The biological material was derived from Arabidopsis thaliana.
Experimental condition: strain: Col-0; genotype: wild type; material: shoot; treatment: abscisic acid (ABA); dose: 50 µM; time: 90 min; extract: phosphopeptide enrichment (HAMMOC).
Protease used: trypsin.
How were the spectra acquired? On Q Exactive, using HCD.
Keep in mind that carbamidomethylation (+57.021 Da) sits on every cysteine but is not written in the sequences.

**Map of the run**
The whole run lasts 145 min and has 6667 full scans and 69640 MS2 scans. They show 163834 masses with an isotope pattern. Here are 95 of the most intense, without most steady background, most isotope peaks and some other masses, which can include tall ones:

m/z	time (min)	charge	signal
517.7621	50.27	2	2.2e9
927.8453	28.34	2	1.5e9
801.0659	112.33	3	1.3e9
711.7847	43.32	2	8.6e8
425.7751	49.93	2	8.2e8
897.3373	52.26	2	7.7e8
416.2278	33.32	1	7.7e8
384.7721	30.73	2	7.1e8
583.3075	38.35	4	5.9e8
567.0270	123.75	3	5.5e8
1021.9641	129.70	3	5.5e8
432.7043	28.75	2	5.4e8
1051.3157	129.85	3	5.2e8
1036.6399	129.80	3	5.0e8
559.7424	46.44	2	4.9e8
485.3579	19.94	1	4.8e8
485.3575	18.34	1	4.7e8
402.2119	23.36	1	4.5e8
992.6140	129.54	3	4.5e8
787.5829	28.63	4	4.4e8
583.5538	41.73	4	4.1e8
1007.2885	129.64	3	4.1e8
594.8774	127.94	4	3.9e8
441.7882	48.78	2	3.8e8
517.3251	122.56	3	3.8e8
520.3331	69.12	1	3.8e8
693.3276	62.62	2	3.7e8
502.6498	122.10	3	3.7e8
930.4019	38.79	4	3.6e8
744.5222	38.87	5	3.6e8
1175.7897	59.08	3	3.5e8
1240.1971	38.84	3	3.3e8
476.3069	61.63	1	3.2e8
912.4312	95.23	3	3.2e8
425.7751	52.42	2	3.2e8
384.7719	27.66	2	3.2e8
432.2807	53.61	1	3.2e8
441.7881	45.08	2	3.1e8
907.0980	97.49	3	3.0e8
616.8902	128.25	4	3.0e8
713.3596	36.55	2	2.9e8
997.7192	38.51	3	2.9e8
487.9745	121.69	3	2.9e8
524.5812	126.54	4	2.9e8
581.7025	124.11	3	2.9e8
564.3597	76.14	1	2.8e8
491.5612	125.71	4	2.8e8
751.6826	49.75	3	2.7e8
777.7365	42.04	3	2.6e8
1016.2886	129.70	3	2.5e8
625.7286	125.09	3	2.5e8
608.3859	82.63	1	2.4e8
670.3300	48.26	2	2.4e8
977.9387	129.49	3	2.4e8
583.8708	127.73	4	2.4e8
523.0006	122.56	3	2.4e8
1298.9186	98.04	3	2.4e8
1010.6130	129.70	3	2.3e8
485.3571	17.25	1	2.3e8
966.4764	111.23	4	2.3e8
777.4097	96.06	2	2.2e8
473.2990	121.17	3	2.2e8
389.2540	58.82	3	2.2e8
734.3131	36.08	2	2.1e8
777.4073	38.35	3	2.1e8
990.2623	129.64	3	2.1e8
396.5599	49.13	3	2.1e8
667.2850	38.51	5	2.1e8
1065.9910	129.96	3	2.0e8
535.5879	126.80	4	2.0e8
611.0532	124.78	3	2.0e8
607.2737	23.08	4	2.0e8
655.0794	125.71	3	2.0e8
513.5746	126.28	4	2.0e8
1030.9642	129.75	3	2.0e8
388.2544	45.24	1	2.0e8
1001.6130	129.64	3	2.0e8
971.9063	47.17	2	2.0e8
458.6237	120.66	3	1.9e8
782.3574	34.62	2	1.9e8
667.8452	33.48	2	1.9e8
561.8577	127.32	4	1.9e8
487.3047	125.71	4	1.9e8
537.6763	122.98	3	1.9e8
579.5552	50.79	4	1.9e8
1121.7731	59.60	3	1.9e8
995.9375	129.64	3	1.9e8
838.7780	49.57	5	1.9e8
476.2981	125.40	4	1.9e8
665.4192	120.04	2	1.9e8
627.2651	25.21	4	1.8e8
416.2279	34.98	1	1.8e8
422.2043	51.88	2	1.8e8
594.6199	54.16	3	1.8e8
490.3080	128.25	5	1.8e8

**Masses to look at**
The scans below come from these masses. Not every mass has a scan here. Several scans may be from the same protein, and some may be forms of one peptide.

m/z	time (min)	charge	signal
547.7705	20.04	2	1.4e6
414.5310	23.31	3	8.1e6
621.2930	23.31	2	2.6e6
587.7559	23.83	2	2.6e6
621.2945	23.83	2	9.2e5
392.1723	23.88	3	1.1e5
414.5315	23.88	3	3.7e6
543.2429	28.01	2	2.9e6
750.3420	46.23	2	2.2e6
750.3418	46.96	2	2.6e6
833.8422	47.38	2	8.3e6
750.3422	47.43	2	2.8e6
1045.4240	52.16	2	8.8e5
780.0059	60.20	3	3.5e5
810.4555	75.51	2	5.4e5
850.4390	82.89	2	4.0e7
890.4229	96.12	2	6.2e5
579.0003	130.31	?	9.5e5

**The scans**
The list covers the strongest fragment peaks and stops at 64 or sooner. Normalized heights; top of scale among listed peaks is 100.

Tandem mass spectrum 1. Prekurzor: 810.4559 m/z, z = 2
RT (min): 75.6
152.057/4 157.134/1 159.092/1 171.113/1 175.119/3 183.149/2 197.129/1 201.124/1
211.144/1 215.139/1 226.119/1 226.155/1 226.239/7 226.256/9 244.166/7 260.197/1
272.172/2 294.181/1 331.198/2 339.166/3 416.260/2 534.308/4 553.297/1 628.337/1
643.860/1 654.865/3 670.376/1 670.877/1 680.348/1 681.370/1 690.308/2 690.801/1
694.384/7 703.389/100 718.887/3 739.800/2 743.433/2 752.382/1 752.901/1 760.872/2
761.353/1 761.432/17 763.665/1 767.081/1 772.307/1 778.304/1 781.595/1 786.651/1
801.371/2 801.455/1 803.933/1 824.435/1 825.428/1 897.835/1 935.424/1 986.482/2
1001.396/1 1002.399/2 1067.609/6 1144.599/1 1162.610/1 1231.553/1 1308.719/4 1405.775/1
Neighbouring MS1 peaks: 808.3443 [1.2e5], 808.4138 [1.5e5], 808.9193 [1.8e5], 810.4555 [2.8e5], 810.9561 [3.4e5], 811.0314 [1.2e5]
Interpreted peaks: 244.17 y(2) +PK, 1067.61 y(11), 534.31 y(11)^2, 1308.72 y(14) +PGS, 654.87 y(14)^2, 1405.78 y(15) +P, 703.39 y(15)^2, 215.14 b(2) +LT, 553.30 b(6), 226.16 y(2)-18, 694.38 y(15)-18^2, 197.13 b(2)-18, 294.18 b(3)-18, 801.46 prec-18^2, 183.15 int(PI-28), 201.12 int(LS), 211.14 int(PI), 339.17 int(PPGS)
Candidates, best first:
1) LTPPGSPPILSASGTPK (confidence 0.85)
Source protein: Uncharacterized protein At4g15545 (At4g15545, Q93W28)

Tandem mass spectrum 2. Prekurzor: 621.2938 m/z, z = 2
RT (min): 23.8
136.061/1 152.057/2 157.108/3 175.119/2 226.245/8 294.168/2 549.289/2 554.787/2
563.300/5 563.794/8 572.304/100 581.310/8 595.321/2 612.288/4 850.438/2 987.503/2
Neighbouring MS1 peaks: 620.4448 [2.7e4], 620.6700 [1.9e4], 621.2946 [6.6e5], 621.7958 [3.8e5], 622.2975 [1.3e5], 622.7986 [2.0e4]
Interpreted peaks: 175.12 y(1) +R, 595.32 y(5), 294.17 b(2) +RH, 157.11 y(1)-18, 850.44 y(8)-98, 987.50 y(9)-98, 549.29 b(5)-98, 572.30 prec-98^2, 612.29 prec-18^2
Candidates, best first:
1) RHSVS(+79.97)FATTR (confidence 0.45)
2) RHS(+79.97)VSFATTR (confidence 0.45)
Positional isomers that this scan does not fully resolve.
Source protein: Uncharacterized protein At4g15545 (At4g15545, Q93W28)

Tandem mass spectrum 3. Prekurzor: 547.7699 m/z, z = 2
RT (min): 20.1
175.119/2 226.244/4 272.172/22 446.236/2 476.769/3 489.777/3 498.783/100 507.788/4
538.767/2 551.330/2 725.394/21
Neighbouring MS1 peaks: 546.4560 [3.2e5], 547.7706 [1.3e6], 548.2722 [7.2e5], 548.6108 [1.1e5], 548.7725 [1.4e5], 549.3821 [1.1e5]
Interpreted peaks: 175.12 y(1) +R, 272.17 y(2) +P, 446.24 b(4), 551.33 y(5)-98, 725.39 b(7)-98, 498.78 prec-98^2, 538.77 prec-18^2
Candidates, best first:
1) TTSRPIS(+79.97)PR (confidence 0.90)
Source protein: Uncharacterized protein At4g15545 (At4g15545, Q93W28)

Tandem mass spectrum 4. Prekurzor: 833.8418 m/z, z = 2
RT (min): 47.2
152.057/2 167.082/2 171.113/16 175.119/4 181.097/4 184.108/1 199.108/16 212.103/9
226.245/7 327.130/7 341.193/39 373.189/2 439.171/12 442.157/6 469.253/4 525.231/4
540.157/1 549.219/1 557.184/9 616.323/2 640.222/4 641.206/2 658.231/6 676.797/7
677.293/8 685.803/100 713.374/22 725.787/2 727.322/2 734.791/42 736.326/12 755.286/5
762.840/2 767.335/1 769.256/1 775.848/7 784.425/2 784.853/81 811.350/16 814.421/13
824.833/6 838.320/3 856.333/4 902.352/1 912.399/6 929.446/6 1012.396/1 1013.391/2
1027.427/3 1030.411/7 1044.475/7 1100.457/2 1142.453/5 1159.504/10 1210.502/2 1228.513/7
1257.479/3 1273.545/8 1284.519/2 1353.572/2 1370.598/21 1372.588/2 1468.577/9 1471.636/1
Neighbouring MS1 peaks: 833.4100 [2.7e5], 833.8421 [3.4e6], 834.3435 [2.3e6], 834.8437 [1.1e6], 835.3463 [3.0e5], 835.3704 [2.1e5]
Interpreted peaks: 175.12 y(1) +R, 439.17 y(3) +PS(+79.97), 811.35 y(6) +PFQ, 912.40 y(7) +T, 1027.43 y(8) +D, 1142.45 y(9) +D, 1257.48 y(10) +D, 1468.58 y(12) +PN, 734.79 y(12)^2, 199.11 b(2) +PT, 525.23 b(5) +PND, 755.29 b(7) +DD, 856.33 b(8) +T, 1100.46 b(10) +PF, 1228.51 b(11) +Q, 341.19 y(3)-98, 469.25 y(4)-98, 549.22 y(4)-18, 616.32 y(5)-98, 713.37 y(6)-98, 814.42 y(7)-98, 929.45 y(8)-98, 1044.48 y(9)-98, 1159.50 y(10)-98, 1273.55 y(11)-98, 1370.60 y(12)-98, 685.80 y(12)-98^2, 725.79 y(12)-18^2, 1471.64 y(13)-98, 736.33 y(13)-98^2, 181.10 b(2)-18, 838.32 b(8)-18, 1210.50 b(11)-18, 171.11 a(2), 784.85 prec-98^2, 824.83 prec-18^2, 184.11 int(PN-28), 212.10 int(PN), 327.13 int(PND), 373.19 int(PFQ), 442.16 int(PNDD), 557.18 int(PNDDD), 658.23 int(PNDDDT)
Candidates, best first:
1) PTPNDDDTPFQPS(+79.97)R (confidence 0.99)
Source protein: Uncharacterized protein At4g15545 (At4g15545, Q93W28)

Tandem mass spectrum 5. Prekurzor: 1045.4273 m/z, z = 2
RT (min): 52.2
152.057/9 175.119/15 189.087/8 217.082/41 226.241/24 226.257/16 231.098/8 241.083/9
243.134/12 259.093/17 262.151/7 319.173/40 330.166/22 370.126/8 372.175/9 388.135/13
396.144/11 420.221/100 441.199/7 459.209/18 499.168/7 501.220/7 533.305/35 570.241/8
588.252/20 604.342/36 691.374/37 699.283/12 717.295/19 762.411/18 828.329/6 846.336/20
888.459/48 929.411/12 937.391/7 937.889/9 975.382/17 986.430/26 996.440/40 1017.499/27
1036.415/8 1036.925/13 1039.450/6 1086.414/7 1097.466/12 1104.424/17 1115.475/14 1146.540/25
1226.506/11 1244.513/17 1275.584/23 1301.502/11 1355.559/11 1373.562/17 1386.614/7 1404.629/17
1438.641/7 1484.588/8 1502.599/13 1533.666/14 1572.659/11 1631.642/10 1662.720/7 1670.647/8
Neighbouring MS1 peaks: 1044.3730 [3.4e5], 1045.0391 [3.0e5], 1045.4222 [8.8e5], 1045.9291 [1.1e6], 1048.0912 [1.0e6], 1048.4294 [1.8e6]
Interpreted peaks: 175.12 y(1) +R, 262.15 y(2) +S, 319.17 y(3) +G, 420.22 y(4) +T, 533.31 y(5) +I, 604.34 y(6) +A, 691.37 y(7) +S, 762.41 y(8) +A, 929.41 y(9) +S(+79.97), 986.43 y(10) +G, 1115.48 y(11) +E, 1244.51 y(12) +E, 1373.56 y(13) +E, 1502.60 y(14) +E, 1631.64 y(15) +E, 937.39 y(17)^2 +IE, 217.08 b(2) +SE, 330.17 b(3) +I, 459.21 b(4) +E, 588.25 b(5) +E, 717.30 b(6) +E, 846.34 b(7) +E, 975.38 b(8) +E, 1104.42 b(9) +E, 1670.65 b(15), 888.46 y(10)-98, 1017.50 y(11)-98, 1097.47 y(11)-18, 1146.54 y(12)-98, 1226.51 y(12)-18, 1275.58 y(13)-98, 1355.56 y(13)-18, 1404.63 y(14)-98, 1484.59 y(14)-18, 1533.67 y(15)-98, 1662.72 y(16)-98, 441.20 b(4)-18, 570.24 b(5)-18, 699.28 b(6)-18, 828.33 b(7)-18, 1086.41 b(9)-18, 1301.50 b(12)-98, 1572.66 b(15)-98, 189.09 a(2), 996.44 prec-98^2, 1036.42 prec-18^2, 231.10 int(EE-28), 241.08 int(EE-18), 243.13 int(EI), 259.09 int(EE), 370.13 int(EEE-18), 372.18 int(EIE), 388.14 int(EEE), 501.22 int(EIEE), 937.89 y(17)^2+i, 1036.93 prec-18^2+i
Candidates, best first:
1) SEIEEEEEEGS(+79.97)ASAITGSR (confidence 0.99)
Source protein: Uncharacterized protein At4g15545 (At4g15545, Q93W28)

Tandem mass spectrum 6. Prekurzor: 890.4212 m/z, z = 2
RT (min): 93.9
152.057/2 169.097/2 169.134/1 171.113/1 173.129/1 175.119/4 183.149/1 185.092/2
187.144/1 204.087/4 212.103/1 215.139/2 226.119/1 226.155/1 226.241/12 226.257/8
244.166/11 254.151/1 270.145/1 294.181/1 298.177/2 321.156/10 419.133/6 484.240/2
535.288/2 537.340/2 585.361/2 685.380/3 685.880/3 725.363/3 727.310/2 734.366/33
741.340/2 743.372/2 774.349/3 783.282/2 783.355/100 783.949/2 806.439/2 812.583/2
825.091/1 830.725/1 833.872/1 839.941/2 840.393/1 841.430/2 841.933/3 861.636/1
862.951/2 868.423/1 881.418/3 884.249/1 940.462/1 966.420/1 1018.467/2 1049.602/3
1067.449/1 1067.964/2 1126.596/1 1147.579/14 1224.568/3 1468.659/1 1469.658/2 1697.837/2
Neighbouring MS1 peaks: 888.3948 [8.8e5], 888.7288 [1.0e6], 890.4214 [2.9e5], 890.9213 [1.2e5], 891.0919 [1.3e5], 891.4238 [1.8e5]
Relative to scan 1, the neutral mass is about 159.93 Da heavier. Recurring here: scan 1's b(2) and y(2). Shifted by that mass, divided by the ion's charge: that scan's y(14) to 1468.66, y(15)^2 to 783.36.
Interpreted peaks: 244.17 y(2) +PK, 727.31 y(7), 840.39 y(8) +L, 1147.58 y(11) +PPI, 1468.66 y(14) +PGS(+79.97), 783.36 y(15)^2 +P, 833.87 y(16)^2 +T, 215.14 b(2) +LT, 940.46 b(9), 226.16 y(2)-18, 1049.60 y(11)-98, 734.37 y(15)-98^2, 774.35 y(15)-18^2, 294.18 b(3)-18, 535.29 b(6)-98, 187.14 a(2), 841.43 prec-98^2, 881.42 prec-18^2, 419.13 int(PPGS(+79.97)), 841.93 prec-98^2+i, 1469.66 y(14)+i
Candidates, best first:
1) LTPPGS(+79.97)PPILSASGT(+79.97)PK (confidence 0.55)
2) LTPPGS(+79.97)PPILSAS(+79.97)GTPK (confidence 0.20)
3) LTPPGS(+79.97)PPILS(+79.97)ASGTPK (confidence 0.15)
Positional isomers that this scan does not fully resolve.
Source protein: Uncharacterized protein At4g15545 (At4g15545, Q93W28)

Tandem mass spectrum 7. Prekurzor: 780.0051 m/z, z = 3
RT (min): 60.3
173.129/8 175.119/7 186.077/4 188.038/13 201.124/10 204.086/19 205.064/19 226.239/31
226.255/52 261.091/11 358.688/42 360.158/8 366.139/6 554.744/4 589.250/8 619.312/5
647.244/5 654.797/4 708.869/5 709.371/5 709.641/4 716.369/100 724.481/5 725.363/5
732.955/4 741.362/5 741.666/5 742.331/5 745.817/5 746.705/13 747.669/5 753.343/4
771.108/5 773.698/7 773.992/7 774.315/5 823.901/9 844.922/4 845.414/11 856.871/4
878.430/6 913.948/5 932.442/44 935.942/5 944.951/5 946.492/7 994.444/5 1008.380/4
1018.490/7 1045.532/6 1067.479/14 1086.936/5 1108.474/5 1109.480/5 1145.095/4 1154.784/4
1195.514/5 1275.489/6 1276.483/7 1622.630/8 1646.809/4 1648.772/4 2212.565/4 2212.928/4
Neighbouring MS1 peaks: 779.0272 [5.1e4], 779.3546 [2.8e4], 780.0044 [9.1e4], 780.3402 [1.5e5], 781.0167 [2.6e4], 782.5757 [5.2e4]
Interpreted peaks: 175.12 y(1) +R, 619.31 y(6), 716.37 y(7) +P, 358.69 y(7)^2, 845.41 y(8) +E, 932.44 y(9) +S, 1045.53 y(10) +I, 1067.48 y(19)^2, 205.06 b(2) +GM(+15.99), 647.24 b(11)^2, 1622.63 b(14) +ISE, 944.95 y(18)-98^2, 1018.49 y(19)-98^2, 1108.47 b(10)-98, 554.74 b(10)-98^2, 1195.51 b(11)-98, 1275.49 b(11)-18, 654.80 b(12)-98^2, 773.99 prec-18^3, 173.13 int(IS-28), 201.12 int(IS), 1109.48 b(10)-98+i, 1276.48 b(11)-18+i
Candidates, best first:
1) GM(+15.99)FDDTRSS(+79.97)ISISEPGSQTAR (confidence 0.45)
2) GM(+15.99)FDDTRS(+79.97)SISISEPGSQTAR (confidence 0.30)
3) GM(+15.99)FDDT(+79.97)RSSISISEPGSQTAR (confidence 0.10)
Positional isomers that this scan does not fully resolve.
Source protein: Uncharacterized protein At4g15545 (At4g15545, Q93W28)

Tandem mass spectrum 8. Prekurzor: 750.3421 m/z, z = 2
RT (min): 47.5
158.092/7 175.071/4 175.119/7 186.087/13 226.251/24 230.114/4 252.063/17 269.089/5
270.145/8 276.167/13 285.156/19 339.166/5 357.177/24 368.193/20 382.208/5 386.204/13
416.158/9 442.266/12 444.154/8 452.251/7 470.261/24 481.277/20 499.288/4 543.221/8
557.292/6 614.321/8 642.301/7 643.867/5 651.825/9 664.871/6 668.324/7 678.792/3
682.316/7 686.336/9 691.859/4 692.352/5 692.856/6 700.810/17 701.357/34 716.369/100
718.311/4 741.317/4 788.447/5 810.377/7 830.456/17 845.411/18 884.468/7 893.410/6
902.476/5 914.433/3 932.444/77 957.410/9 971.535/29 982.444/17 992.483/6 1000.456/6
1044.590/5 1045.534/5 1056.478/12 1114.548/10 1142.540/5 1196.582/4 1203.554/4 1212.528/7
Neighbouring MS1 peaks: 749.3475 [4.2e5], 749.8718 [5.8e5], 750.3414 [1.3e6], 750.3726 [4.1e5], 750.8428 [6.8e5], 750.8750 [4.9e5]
Interpreted peaks: 175.12 y(1) +R, 716.37 y(7), 845.41 y(8) +E, 932.44 y(9) +S, 1045.53 y(10) +I, 1212.53 y(11) +S(+79.97), 175.07 b(2) +SS, 158.09 y(1)-17, 914.43 y(9)-18, 1114.55 y(11)-98, 614.32 y(12)-98^2, 270.15 b(3)-18, 357.18 b(4)-98, 470.26 b(5)-98, 557.29 b(6)-98, 686.34 b(7)-98, 701.36 prec-98^2, 230.11 int(QT)
Candidates, best first:
1) SSIS(+79.97)ISEPGSQTAR (confidence 0.99)
Source protein: Uncharacterized protein At4g15545 (At4g15545, Q93W28)

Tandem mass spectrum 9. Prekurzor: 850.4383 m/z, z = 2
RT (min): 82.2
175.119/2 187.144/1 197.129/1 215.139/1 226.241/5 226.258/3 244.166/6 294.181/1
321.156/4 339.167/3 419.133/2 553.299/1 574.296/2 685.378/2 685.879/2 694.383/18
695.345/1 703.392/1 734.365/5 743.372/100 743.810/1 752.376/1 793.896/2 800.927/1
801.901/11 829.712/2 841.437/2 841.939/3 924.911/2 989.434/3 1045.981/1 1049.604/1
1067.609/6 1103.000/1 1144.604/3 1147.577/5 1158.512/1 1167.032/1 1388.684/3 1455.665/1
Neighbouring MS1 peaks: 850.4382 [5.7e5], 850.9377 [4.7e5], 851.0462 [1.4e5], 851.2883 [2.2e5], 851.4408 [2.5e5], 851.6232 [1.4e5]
Interpreted peaks: 244.17 y(2) +PK, 1147.58 y(11), 574.30 y(11)^2, 1388.68 y(14) +PGS, 743.37 y(15)^2 +P, 793.90 y(16)^2 +T, 215.14 b(2) +LT, 553.30 b(6), 1049.60 y(11)-98, 694.38 y(15)-98^2, 734.37 y(15)-18^2, 197.13 b(2)-18, 294.18 b(3)-18, 187.14 a(2), 841.44 prec-18^2, 339.17 int(PPGS), 841.94 prec-18^2+i
Candidates, best first:
1) LTPPGSPPILSASGT(+79.97)PK (confidence 0.45)
2) LTPPGSPPILS(+79.97)ASGTPK (confidence 0.25)
3) LTPPGSPPILSAS(+79.97)GTPK (confidence 0.20)
Positional isomers that this scan does not fully resolve.
Source protein: Uncharacterized protein At4g15545 (At4g15545, Q93W28)

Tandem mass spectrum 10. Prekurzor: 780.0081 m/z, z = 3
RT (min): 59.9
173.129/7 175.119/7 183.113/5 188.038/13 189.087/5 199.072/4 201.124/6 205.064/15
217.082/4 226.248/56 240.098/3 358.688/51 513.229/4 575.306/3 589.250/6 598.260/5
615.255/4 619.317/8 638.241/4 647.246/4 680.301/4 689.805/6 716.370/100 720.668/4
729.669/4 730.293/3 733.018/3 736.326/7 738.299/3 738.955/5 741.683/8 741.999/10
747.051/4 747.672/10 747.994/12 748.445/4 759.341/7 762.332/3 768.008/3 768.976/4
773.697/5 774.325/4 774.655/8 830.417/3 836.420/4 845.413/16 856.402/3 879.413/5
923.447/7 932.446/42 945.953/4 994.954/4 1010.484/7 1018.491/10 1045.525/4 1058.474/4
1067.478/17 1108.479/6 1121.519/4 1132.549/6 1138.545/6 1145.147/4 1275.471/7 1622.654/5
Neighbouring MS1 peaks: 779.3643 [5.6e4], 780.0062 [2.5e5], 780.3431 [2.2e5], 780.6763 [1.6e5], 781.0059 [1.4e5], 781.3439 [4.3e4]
Interpreted peaks: 175.12 y(1) +R, 619.32 y(6), 716.37 y(7) +P, 358.69 y(7)^2, 845.41 y(8) +E, 932.45 y(9) +S, 1045.53 y(10) +I, 1067.48 y(19)^2, 205.06 b(2) +GM(+15.99), 647.25 b(11)^2, 1622.65 b(14) +ISE, 1018.49 y(19)-98^2, 1058.47 y(19)-18^2, 1108.48 b(10)-98, 1275.47 b(11)-18, 598.26 b(11)-98^2, 638.24 b(11)-18^2, 738.30 b(13)-18^2, 774.33 prec-17^3, 173.13 int(IS-28), 183.11 int(IS-18), 189.09 int(DT-28), 199.07 int(DT-18), 201.12 int(IS), 217.08 int(DT), 774.66 prec-17^3+i
Candidates, best first:
1) GM(+15.99)FDDTRSS(+79.97)ISISEPGSQTAR (confidence 0.45)
2) GM(+15.99)FDDTRS(+79.97)SISISEPGSQTAR (confidence 0.30)
3) GM(+15.99)FDDT(+79.97)RSSISISEPGSQTAR (confidence 0.10)
Positional isomers that this scan does not fully resolve.
Source protein: Uncharacterized protein At4g15545 (At4g15545, Q93W28)

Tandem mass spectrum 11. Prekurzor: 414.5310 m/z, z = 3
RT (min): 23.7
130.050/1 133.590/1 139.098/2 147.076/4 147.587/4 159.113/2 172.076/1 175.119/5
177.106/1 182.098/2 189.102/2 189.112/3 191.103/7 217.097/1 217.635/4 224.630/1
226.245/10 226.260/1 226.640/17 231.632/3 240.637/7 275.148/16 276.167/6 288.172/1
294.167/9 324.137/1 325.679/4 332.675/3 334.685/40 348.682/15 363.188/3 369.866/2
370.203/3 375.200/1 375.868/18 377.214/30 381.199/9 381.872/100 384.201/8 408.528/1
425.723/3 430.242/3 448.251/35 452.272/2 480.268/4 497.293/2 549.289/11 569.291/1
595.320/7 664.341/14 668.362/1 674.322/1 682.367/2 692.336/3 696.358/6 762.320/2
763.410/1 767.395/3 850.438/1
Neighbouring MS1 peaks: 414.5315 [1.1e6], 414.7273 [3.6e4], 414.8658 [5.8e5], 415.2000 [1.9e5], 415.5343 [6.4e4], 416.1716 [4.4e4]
Interpreted peaks: 175.12 y(1) +R, 276.17 y(2) +T, 377.21 y(3) +T, 189.11 y(3)^2, 448.25 y(4) +A, 224.63 y(4)^2, 595.32 y(5) +F, 762.32 y(6) +S(+79.97), 294.17 b(2) +RH, 147.59 b(2)^2, 381.20 b(3) +S, 191.10 b(3)^2, 480.27 b(4) +V, 240.64 b(4)^2, 324.14 b(5)^2 +S(+79.97), 430.24 y(4)-18, 664.34 y(6)-98, 332.68 y(6)-98^2, 763.41 y(7)-98, 850.44 y(8)-98, 425.72 y(8)-98^2, 363.19 b(3)-18, 182.10 b(3)-18^2, 231.63 b(4)-18^2, 549.29 b(5)-98, 275.15 b(5)-98^2, 696.36 b(6)-98, 348.68 b(6)-98^2, 767.40 b(7)-98, 384.20 b(7)-98^2, 452.27 a(4), 381.87 prec-98^3, 408.53 prec-18^3
Candidates, best first:
1) RHSVS(+79.97)FATTR (confidence 0.99)
Source protein: Uncharacterized protein At4g15545 (At4g15545, Q93W28)

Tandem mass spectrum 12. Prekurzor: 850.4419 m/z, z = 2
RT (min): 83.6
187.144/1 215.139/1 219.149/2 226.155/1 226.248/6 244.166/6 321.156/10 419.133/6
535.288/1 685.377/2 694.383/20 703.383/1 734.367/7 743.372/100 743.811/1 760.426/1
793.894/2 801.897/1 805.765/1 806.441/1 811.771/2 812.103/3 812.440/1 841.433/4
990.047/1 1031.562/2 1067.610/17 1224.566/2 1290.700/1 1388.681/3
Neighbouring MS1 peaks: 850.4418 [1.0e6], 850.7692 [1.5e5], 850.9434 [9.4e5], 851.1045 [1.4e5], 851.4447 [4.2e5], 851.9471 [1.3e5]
Relative to scan 1, the neutral mass is about 79.97 Da heavier. Recurring here: scan 1's b(2), y(2) and y(11). Moved by the same mass, divided by the ion's charge: scan 1's y(14) to 1388.68, y(15)^2 to 743.37.
Interpreted peaks: 244.17 y(2) +PK, 760.43 y(8), 1067.61 y(11) +PPI, 1388.68 y(14) +PGS(+79.97), 743.37 y(15)^2 +P, 793.89 y(16)^2 +T, 215.14 b(2) +LT, 226.16 y(2)-18, 1290.70 y(14)-98, 694.38 y(15)-98^2, 734.37 y(15)-18^2, 535.29 b(6)-98, 187.14 a(2), 841.43 prec-18^2, 419.13 int(PPGS(+79.97))
Candidates, best first:
1) LTPPGS(+79.97)PPILSASGTPK (confidence 0.90)
Source protein: Uncharacterized protein At4g15545 (At4g15545, Q93W28)

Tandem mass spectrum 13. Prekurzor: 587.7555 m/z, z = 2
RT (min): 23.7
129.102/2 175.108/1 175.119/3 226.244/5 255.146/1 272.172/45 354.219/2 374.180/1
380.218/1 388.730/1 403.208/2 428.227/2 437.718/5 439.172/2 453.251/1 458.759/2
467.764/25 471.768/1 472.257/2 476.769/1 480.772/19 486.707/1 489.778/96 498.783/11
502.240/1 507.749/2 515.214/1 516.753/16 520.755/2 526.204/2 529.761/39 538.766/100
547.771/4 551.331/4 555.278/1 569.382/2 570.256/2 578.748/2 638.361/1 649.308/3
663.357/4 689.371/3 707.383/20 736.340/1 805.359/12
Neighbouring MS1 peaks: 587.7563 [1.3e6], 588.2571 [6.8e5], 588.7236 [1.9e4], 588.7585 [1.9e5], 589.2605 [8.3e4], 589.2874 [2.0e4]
Relative to scan 3, this peptide measures about 79.97 Da heavier. Shared peaks include scan 3's y(1) and y(2). Moved by the same mass: that scan's b(4) to 526.20.
Interpreted peaks: 175.12 y(1) +R, 272.17 y(2) +P, 439.17 y(3) +S(+79.97), 649.31 y(5) +PI, 403.21 y(6)^2 +R, 486.71 y(7)^2 +S(+79.97), 526.20 b(4), 736.34 b(6) +PI, 255.15 y(2)-17, 551.33 y(5)-98, 354.22 y(6)-98^2, 437.72 y(7)-98^2, 428.23 b(4)-98, 638.36 b(6)-98, 805.36 b(7)-98, 175.11 a(2), 538.77 prec-98^2, 578.75 prec-18^2
Candidates, best first:
1) TTS(+79.97)RPIS(+79.97)PR (confidence 0.98)
Source protein: Uncharacterized protein At4g15545 (At4g15545, Q93W28)

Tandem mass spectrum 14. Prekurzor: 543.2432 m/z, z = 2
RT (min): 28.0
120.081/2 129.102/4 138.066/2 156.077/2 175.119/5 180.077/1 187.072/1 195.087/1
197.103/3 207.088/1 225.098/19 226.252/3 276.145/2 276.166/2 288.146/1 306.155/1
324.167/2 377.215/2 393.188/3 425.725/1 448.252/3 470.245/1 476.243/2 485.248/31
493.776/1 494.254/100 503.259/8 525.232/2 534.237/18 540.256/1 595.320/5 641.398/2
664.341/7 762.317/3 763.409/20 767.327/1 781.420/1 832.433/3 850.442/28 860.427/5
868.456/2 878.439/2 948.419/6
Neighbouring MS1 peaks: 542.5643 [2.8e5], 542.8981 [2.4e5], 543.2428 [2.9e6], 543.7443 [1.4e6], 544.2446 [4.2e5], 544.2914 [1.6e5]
Against scan 11, the neutral mass is about 156.10 Da lighter. Shared peaks include scan 11's y(1), y(2), y(3), y(4), y(5) and y(6). Moved by the same mass: that scan's b(3) to 225.10 (b(2) here), b(4) to 324.17 (b(3) here).
Interpreted peaks: 175.12 y(1) +R, 276.17 y(2) +T, 377.22 y(3) +T, 448.25 y(4) +A, 595.32 y(5) +F, 762.32 y(6) +S(+79.97), 948.42 y(8) +SV, 225.10 b(2) +HS, 324.17 b(3) +V, 664.34 y(6)-98, 763.41 y(7)-98, 850.44 y(8)-98, 425.73 y(8)-98^2, 207.09 b(2)-18, 306.16 b(3)-18, 393.19 b(4)-98, 540.26 b(5)-98, 197.10 a(2), 494.25 prec-98^2, 534.24 prec-18^2, 120.08 immonium F
Candidates, best first:
1) HSVS(+79.97)FATTR (confidence 0.99)
Source protein: Uncharacterized protein At4g15545 (At4g15545, Q93W28)

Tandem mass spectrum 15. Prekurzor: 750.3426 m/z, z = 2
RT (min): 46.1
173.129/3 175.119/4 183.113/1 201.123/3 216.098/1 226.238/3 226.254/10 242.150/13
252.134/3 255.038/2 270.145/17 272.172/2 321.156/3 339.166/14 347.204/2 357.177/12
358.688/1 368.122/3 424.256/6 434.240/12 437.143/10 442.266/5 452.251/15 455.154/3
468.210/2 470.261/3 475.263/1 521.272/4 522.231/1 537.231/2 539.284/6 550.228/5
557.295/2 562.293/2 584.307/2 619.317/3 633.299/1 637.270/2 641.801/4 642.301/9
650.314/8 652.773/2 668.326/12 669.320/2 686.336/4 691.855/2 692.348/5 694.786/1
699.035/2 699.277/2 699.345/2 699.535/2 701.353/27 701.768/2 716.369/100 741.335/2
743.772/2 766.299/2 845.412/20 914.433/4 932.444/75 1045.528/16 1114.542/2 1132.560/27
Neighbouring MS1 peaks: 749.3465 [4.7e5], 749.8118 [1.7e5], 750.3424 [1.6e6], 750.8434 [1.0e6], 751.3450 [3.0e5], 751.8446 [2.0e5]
The same precursor as scan 8. A modification may sit on another residue here, which would move the fragments between the two sites. Recurring here: that scan's y(1), y(7), y(8), y(9) and y(10).
Interpreted peaks: 175.12 y(1) +R, 347.20 y(3) +TA, 475.26 y(4) +Q, 562.29 y(5) +S, 619.32 y(6) +G, 716.37 y(7) +P, 358.69 y(7)^2, 845.41 y(8) +E, 932.44 y(9) +S, 1045.53 y(10) +I, 1132.56 y(11) +S, 255.04 b(2) +SS(+79.97), 368.12 b(3) +I, 455.15 b(4) +S, 699.35 y(7)-17, 914.43 y(9)-18, 1114.54 y(11)-18, 270.15 b(3)-98, 357.18 b(4)-98, 437.14 b(4)-18, 470.26 b(5)-98, 550.23 b(5)-18, 557.30 b(6)-98, 686.34 b(7)-98, 766.30 b(7)-18, 701.35 prec-98^2, 741.34 prec-18^2, 173.13 int(IS-28), 183.11 int(IS-18), 201.12 int(IS), 216.10 int(SQ)
Candidates, best first:
1) SS(+79.97)ISISEPGSQTAR (confidence 0.70)
2) S(+79.97)SISISEPGSQTAR (confidence 0.25)
Positional isomers that this scan does not fully resolve.
Source protein: Uncharacterized protein At4g15545 (At4g15545, Q93W28)

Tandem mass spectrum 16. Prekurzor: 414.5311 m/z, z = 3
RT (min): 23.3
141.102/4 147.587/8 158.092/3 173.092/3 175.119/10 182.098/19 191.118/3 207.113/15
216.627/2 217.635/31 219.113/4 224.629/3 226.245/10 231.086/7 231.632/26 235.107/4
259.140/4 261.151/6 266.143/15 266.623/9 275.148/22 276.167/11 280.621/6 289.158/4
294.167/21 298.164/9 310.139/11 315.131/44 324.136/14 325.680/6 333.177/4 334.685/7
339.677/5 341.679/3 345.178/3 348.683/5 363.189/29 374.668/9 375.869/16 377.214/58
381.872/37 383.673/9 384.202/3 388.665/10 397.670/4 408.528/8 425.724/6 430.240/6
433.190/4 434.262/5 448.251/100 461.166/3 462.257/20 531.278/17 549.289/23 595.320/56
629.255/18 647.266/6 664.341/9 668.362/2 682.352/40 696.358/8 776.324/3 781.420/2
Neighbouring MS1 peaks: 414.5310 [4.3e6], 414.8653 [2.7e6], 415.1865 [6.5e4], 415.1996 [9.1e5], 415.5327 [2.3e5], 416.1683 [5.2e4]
The same precursor as scan 11 and at about the same time. A modification may sit on another residue here, which would move the fragments between the two sites. Recurring here: that scan's b(2)^2, b(5)^2, y(1), y(2), y(3), y(4), y(4)^2 and y(5).
Interpreted peaks: 175.12 y(1) +R, 276.17 y(2) +T, 377.21 y(3) +T, 448.25 y(4) +A, 224.63 y(4)^2, 595.32 y(5) +F, 298.16 y(5)^2, 682.35 y(6) +S, 341.68 y(6)^2, 781.42 y(7) +V, 294.17 b(2) +RH, 147.59 b(2)^2, 461.17 b(3) +S(+79.97), 231.09 b(3)^2, 280.62 b(4)^2 +V, 647.27 b(5) +S, 324.14 b(5)^2, 397.67 b(6)^2 +F, 433.19 b(7)^2 +A, 158.09 y(1)-17, 259.14 y(2)-17, 430.24 y(4)-18, 289.16 y(5)-18^2, 664.34 y(6)-18, 425.72 y(8)-98^2, 363.19 b(3)-98, 182.10 b(3)-98^2, 462.26 b(4)-98, 231.63 b(4)-98^2, 549.29 b(5)-98, 629.26 b(5)-18, 275.15 b(5)-98^2, 315.13 b(5)-18^2, 696.36 b(6)-98, 776.32 b(6)-18, 348.68 b(6)-98^2, 388.67 b(6)-18^2, 384.20 b(7)-98^2, 381.87 prec-98^3, 408.53 prec-18^3, 173.09 int(AT), 191.12 int(FA-28), 207.11 int(SF-28), 219.11 int(FA), 235.11 int(SF)
Candidates, best first:
1) RHS(+79.97)VSFATTR (confidence 0.99)
Source protein: Uncharacterized protein At4g15545 (At4g15545, Q93W28)

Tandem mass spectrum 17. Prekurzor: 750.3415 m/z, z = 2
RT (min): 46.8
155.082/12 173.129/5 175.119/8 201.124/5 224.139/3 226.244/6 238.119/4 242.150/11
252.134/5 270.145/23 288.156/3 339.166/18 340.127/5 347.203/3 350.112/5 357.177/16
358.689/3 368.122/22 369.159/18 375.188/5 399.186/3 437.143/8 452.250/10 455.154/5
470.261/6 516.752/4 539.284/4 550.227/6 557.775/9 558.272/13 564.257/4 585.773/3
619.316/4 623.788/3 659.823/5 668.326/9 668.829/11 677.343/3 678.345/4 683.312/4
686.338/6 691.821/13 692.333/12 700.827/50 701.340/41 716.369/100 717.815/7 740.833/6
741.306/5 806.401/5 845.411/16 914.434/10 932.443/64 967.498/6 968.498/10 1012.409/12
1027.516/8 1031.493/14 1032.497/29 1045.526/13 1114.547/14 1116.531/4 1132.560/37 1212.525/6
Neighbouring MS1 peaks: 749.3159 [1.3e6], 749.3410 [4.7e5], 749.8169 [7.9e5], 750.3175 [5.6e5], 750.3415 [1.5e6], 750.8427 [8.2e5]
Same precursor as scan 8. A modification may sit on another residue here, which would move the fragments between the two sites. Recurring here: scan 8's y(1), y(7), y(8), y(9) and y(10).
Interpreted peaks: 175.12 y(1) +R, 347.20 y(3) +TA, 619.32 y(6) +GSQ, 716.37 y(7) +P, 358.69 y(7)^2, 845.41 y(8) +E, 932.44 y(9) +S, 1045.53 y(10) +I, 1132.56 y(11) +S, 368.12 b(3) +S(+79.97)SI, 455.15 b(4) +S, 914.43 y(9)-18, 1027.52 y(10)-18, 1114.55 y(11)-18, 557.78 y(11)-18^2, 558.27 y(11)-17^2, 270.15 b(3)-98, 350.11 b(3)-18, 357.18 b(4)-98, 437.14 b(4)-18, 470.26 b(5)-98, 550.23 b(5)-18, 686.34 b(7)-98, 340.13 a(3), 155.08 int(PG), 173.13 int(SI-28), 201.12 int(SI), 288.16 int(SIS)
Candidates, best first:
1) S(+79.97)SISISEPGSQTAR (confidence 0.55)
2) SS(+79.97)ISISEPGSQTAR (confidence 0.40)
Positional isomers that this scan does not fully resolve.
Source protein: Uncharacterized protein At4g15545 (At4g15545, Q93W28)

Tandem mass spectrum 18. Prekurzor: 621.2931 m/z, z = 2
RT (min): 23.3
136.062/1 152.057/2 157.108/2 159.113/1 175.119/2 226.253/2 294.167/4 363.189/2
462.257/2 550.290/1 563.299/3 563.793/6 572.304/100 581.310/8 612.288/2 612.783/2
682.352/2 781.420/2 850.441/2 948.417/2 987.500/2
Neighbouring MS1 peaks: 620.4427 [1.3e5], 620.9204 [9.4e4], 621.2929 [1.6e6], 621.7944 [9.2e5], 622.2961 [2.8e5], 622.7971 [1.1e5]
Same neutral mass as scan 16, in a different charge state and at about the same time. Shared peaks include that scan's b(2), y(1), y(6) and y(7).
Interpreted peaks: 175.12 y(1) +R, 682.35 y(6), 781.42 y(7) +V, 948.42 y(8) +S(+79.97), 294.17 b(2) +RH, 157.11 y(1)-18, 850.44 y(8)-98, 987.50 y(9)-98, 363.19 b(3)-98, 462.26 b(4)-98, 572.30 prec-98^2, 612.29 prec-18^2, 612.78 prec-17^2
Candidates, best first:
1) RHS(+79.97)VSFATTR (confidence 0.99)
Source protein: Uncharacterized protein At4g15545 (At4g15545, Q93W28)

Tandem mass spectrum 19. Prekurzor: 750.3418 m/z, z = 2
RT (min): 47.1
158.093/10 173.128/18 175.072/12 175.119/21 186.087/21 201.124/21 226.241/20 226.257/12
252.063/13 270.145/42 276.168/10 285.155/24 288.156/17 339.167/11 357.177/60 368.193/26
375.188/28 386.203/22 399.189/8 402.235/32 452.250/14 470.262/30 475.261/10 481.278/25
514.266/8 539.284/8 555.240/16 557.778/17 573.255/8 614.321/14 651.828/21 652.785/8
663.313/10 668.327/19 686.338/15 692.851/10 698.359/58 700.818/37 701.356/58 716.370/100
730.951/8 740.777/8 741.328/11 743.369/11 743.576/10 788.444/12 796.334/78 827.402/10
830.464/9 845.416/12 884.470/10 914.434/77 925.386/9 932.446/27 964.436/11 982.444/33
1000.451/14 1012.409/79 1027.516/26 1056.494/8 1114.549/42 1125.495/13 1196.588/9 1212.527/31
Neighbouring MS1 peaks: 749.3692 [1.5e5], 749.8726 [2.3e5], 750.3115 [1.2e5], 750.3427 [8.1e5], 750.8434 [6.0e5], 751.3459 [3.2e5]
Same precursor as scan 8 and at about the same time. A modification may sit on another residue here, which would move the fragments between the two sites. The peaks in common include that scan's b(2), y(1) and y(11).
Interpreted peaks: 175.12 y(1) +R, 475.26 y(4) +QTA, 796.33 y(7) +PGS(+79.97), 925.39 y(8) +E, 1012.41 y(9) +S, 1125.50 y(10) +I, 1212.53 y(11) +S, 663.31 y(12)^2 +I, 175.07 b(2) +SS, 288.16 b(3) +I, 375.19 b(4) +S, 158.09 y(1)-17, 698.36 y(7)-98, 827.40 y(8)-98, 914.43 y(9)-98, 1027.52 y(10)-98, 514.27 y(10)-98^2, 1114.55 y(11)-98, 557.78 y(11)-98^2, 614.32 y(12)-98^2, 270.15 b(3)-18, 357.18 b(4)-18, 470.26 b(5)-18, 686.34 b(7)-18, 701.36 prec-98^2, 173.13 int(SI-28), 201.12 int(SI)
Candidates, best first:
1) SSISISEPGS(+79.97)QTAR (confidence 0.80)
2) SSISIS(+79.97)EPGSQTAR (confidence 0.10)
Positional isomers that this scan does not fully resolve.
Source protein: Uncharacterized protein At4g15545 (At4g15545, Q93W28)

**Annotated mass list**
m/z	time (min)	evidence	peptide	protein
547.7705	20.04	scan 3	TTSRPIS(+79.97)PR	At4g15545
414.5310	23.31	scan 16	RHS(+79.97)VSFATTR	At4g15545
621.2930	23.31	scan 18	RHS(+79.97)VSFATTR	At4g15545
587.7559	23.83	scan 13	TTS(+79.97)RPIS(+79.97)PR	At4g15545
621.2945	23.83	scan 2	RHSVS(+79.97)FATTR (site uncertain)	At4g15545
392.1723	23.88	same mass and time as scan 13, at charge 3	TTS(+79.97)RPIS(+79.97)PR	At4g15545
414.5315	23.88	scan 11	RHSVS(+79.97)FATTR	At4g15545
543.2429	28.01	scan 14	HSVS(+79.97)FATTR	At4g15545
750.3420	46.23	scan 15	SS(+79.97)ISISEPGSQTAR (site uncertain)	At4g15545
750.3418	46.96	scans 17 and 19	SSISISEPGS(+79.97)QTAR (site uncertain)	At4g15545
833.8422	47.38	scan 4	PTPNDDDTPFQPS(+79.97)R	At4g15545
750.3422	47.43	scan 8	SSIS(+79.97)ISEPGSQTAR	At4g15545
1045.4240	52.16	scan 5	SEIEEEEEEGS(+79.97)ASAITGSR	At4g15545
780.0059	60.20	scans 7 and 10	GM(+15.99)FDDTRSS(+79.97)ISISEPGSQTAR (site uncertain)	At4g15545
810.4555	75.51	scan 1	LTPPGSPPILSASGTPK	At4g15545
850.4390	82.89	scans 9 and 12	LTPPGS(+79.97)PPILSASGTPK	At4g15545
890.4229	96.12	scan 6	LTPPGS(+79.97)PPILSASGT(+79.97)PK (site uncertain)	At4g15545
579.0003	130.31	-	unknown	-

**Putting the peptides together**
- Scans 1, 2, 3, 4, 5, 6, 7, 8, 9, 10, 11, 12, 13, 14, 15, 16, 17, 18 and 19: 8 peptides of Uncharacterized protein At4g15545 (At4g15545, Q93W28). These scans cover residues 2-20, 155-168 and 212-268 of its 337 residues.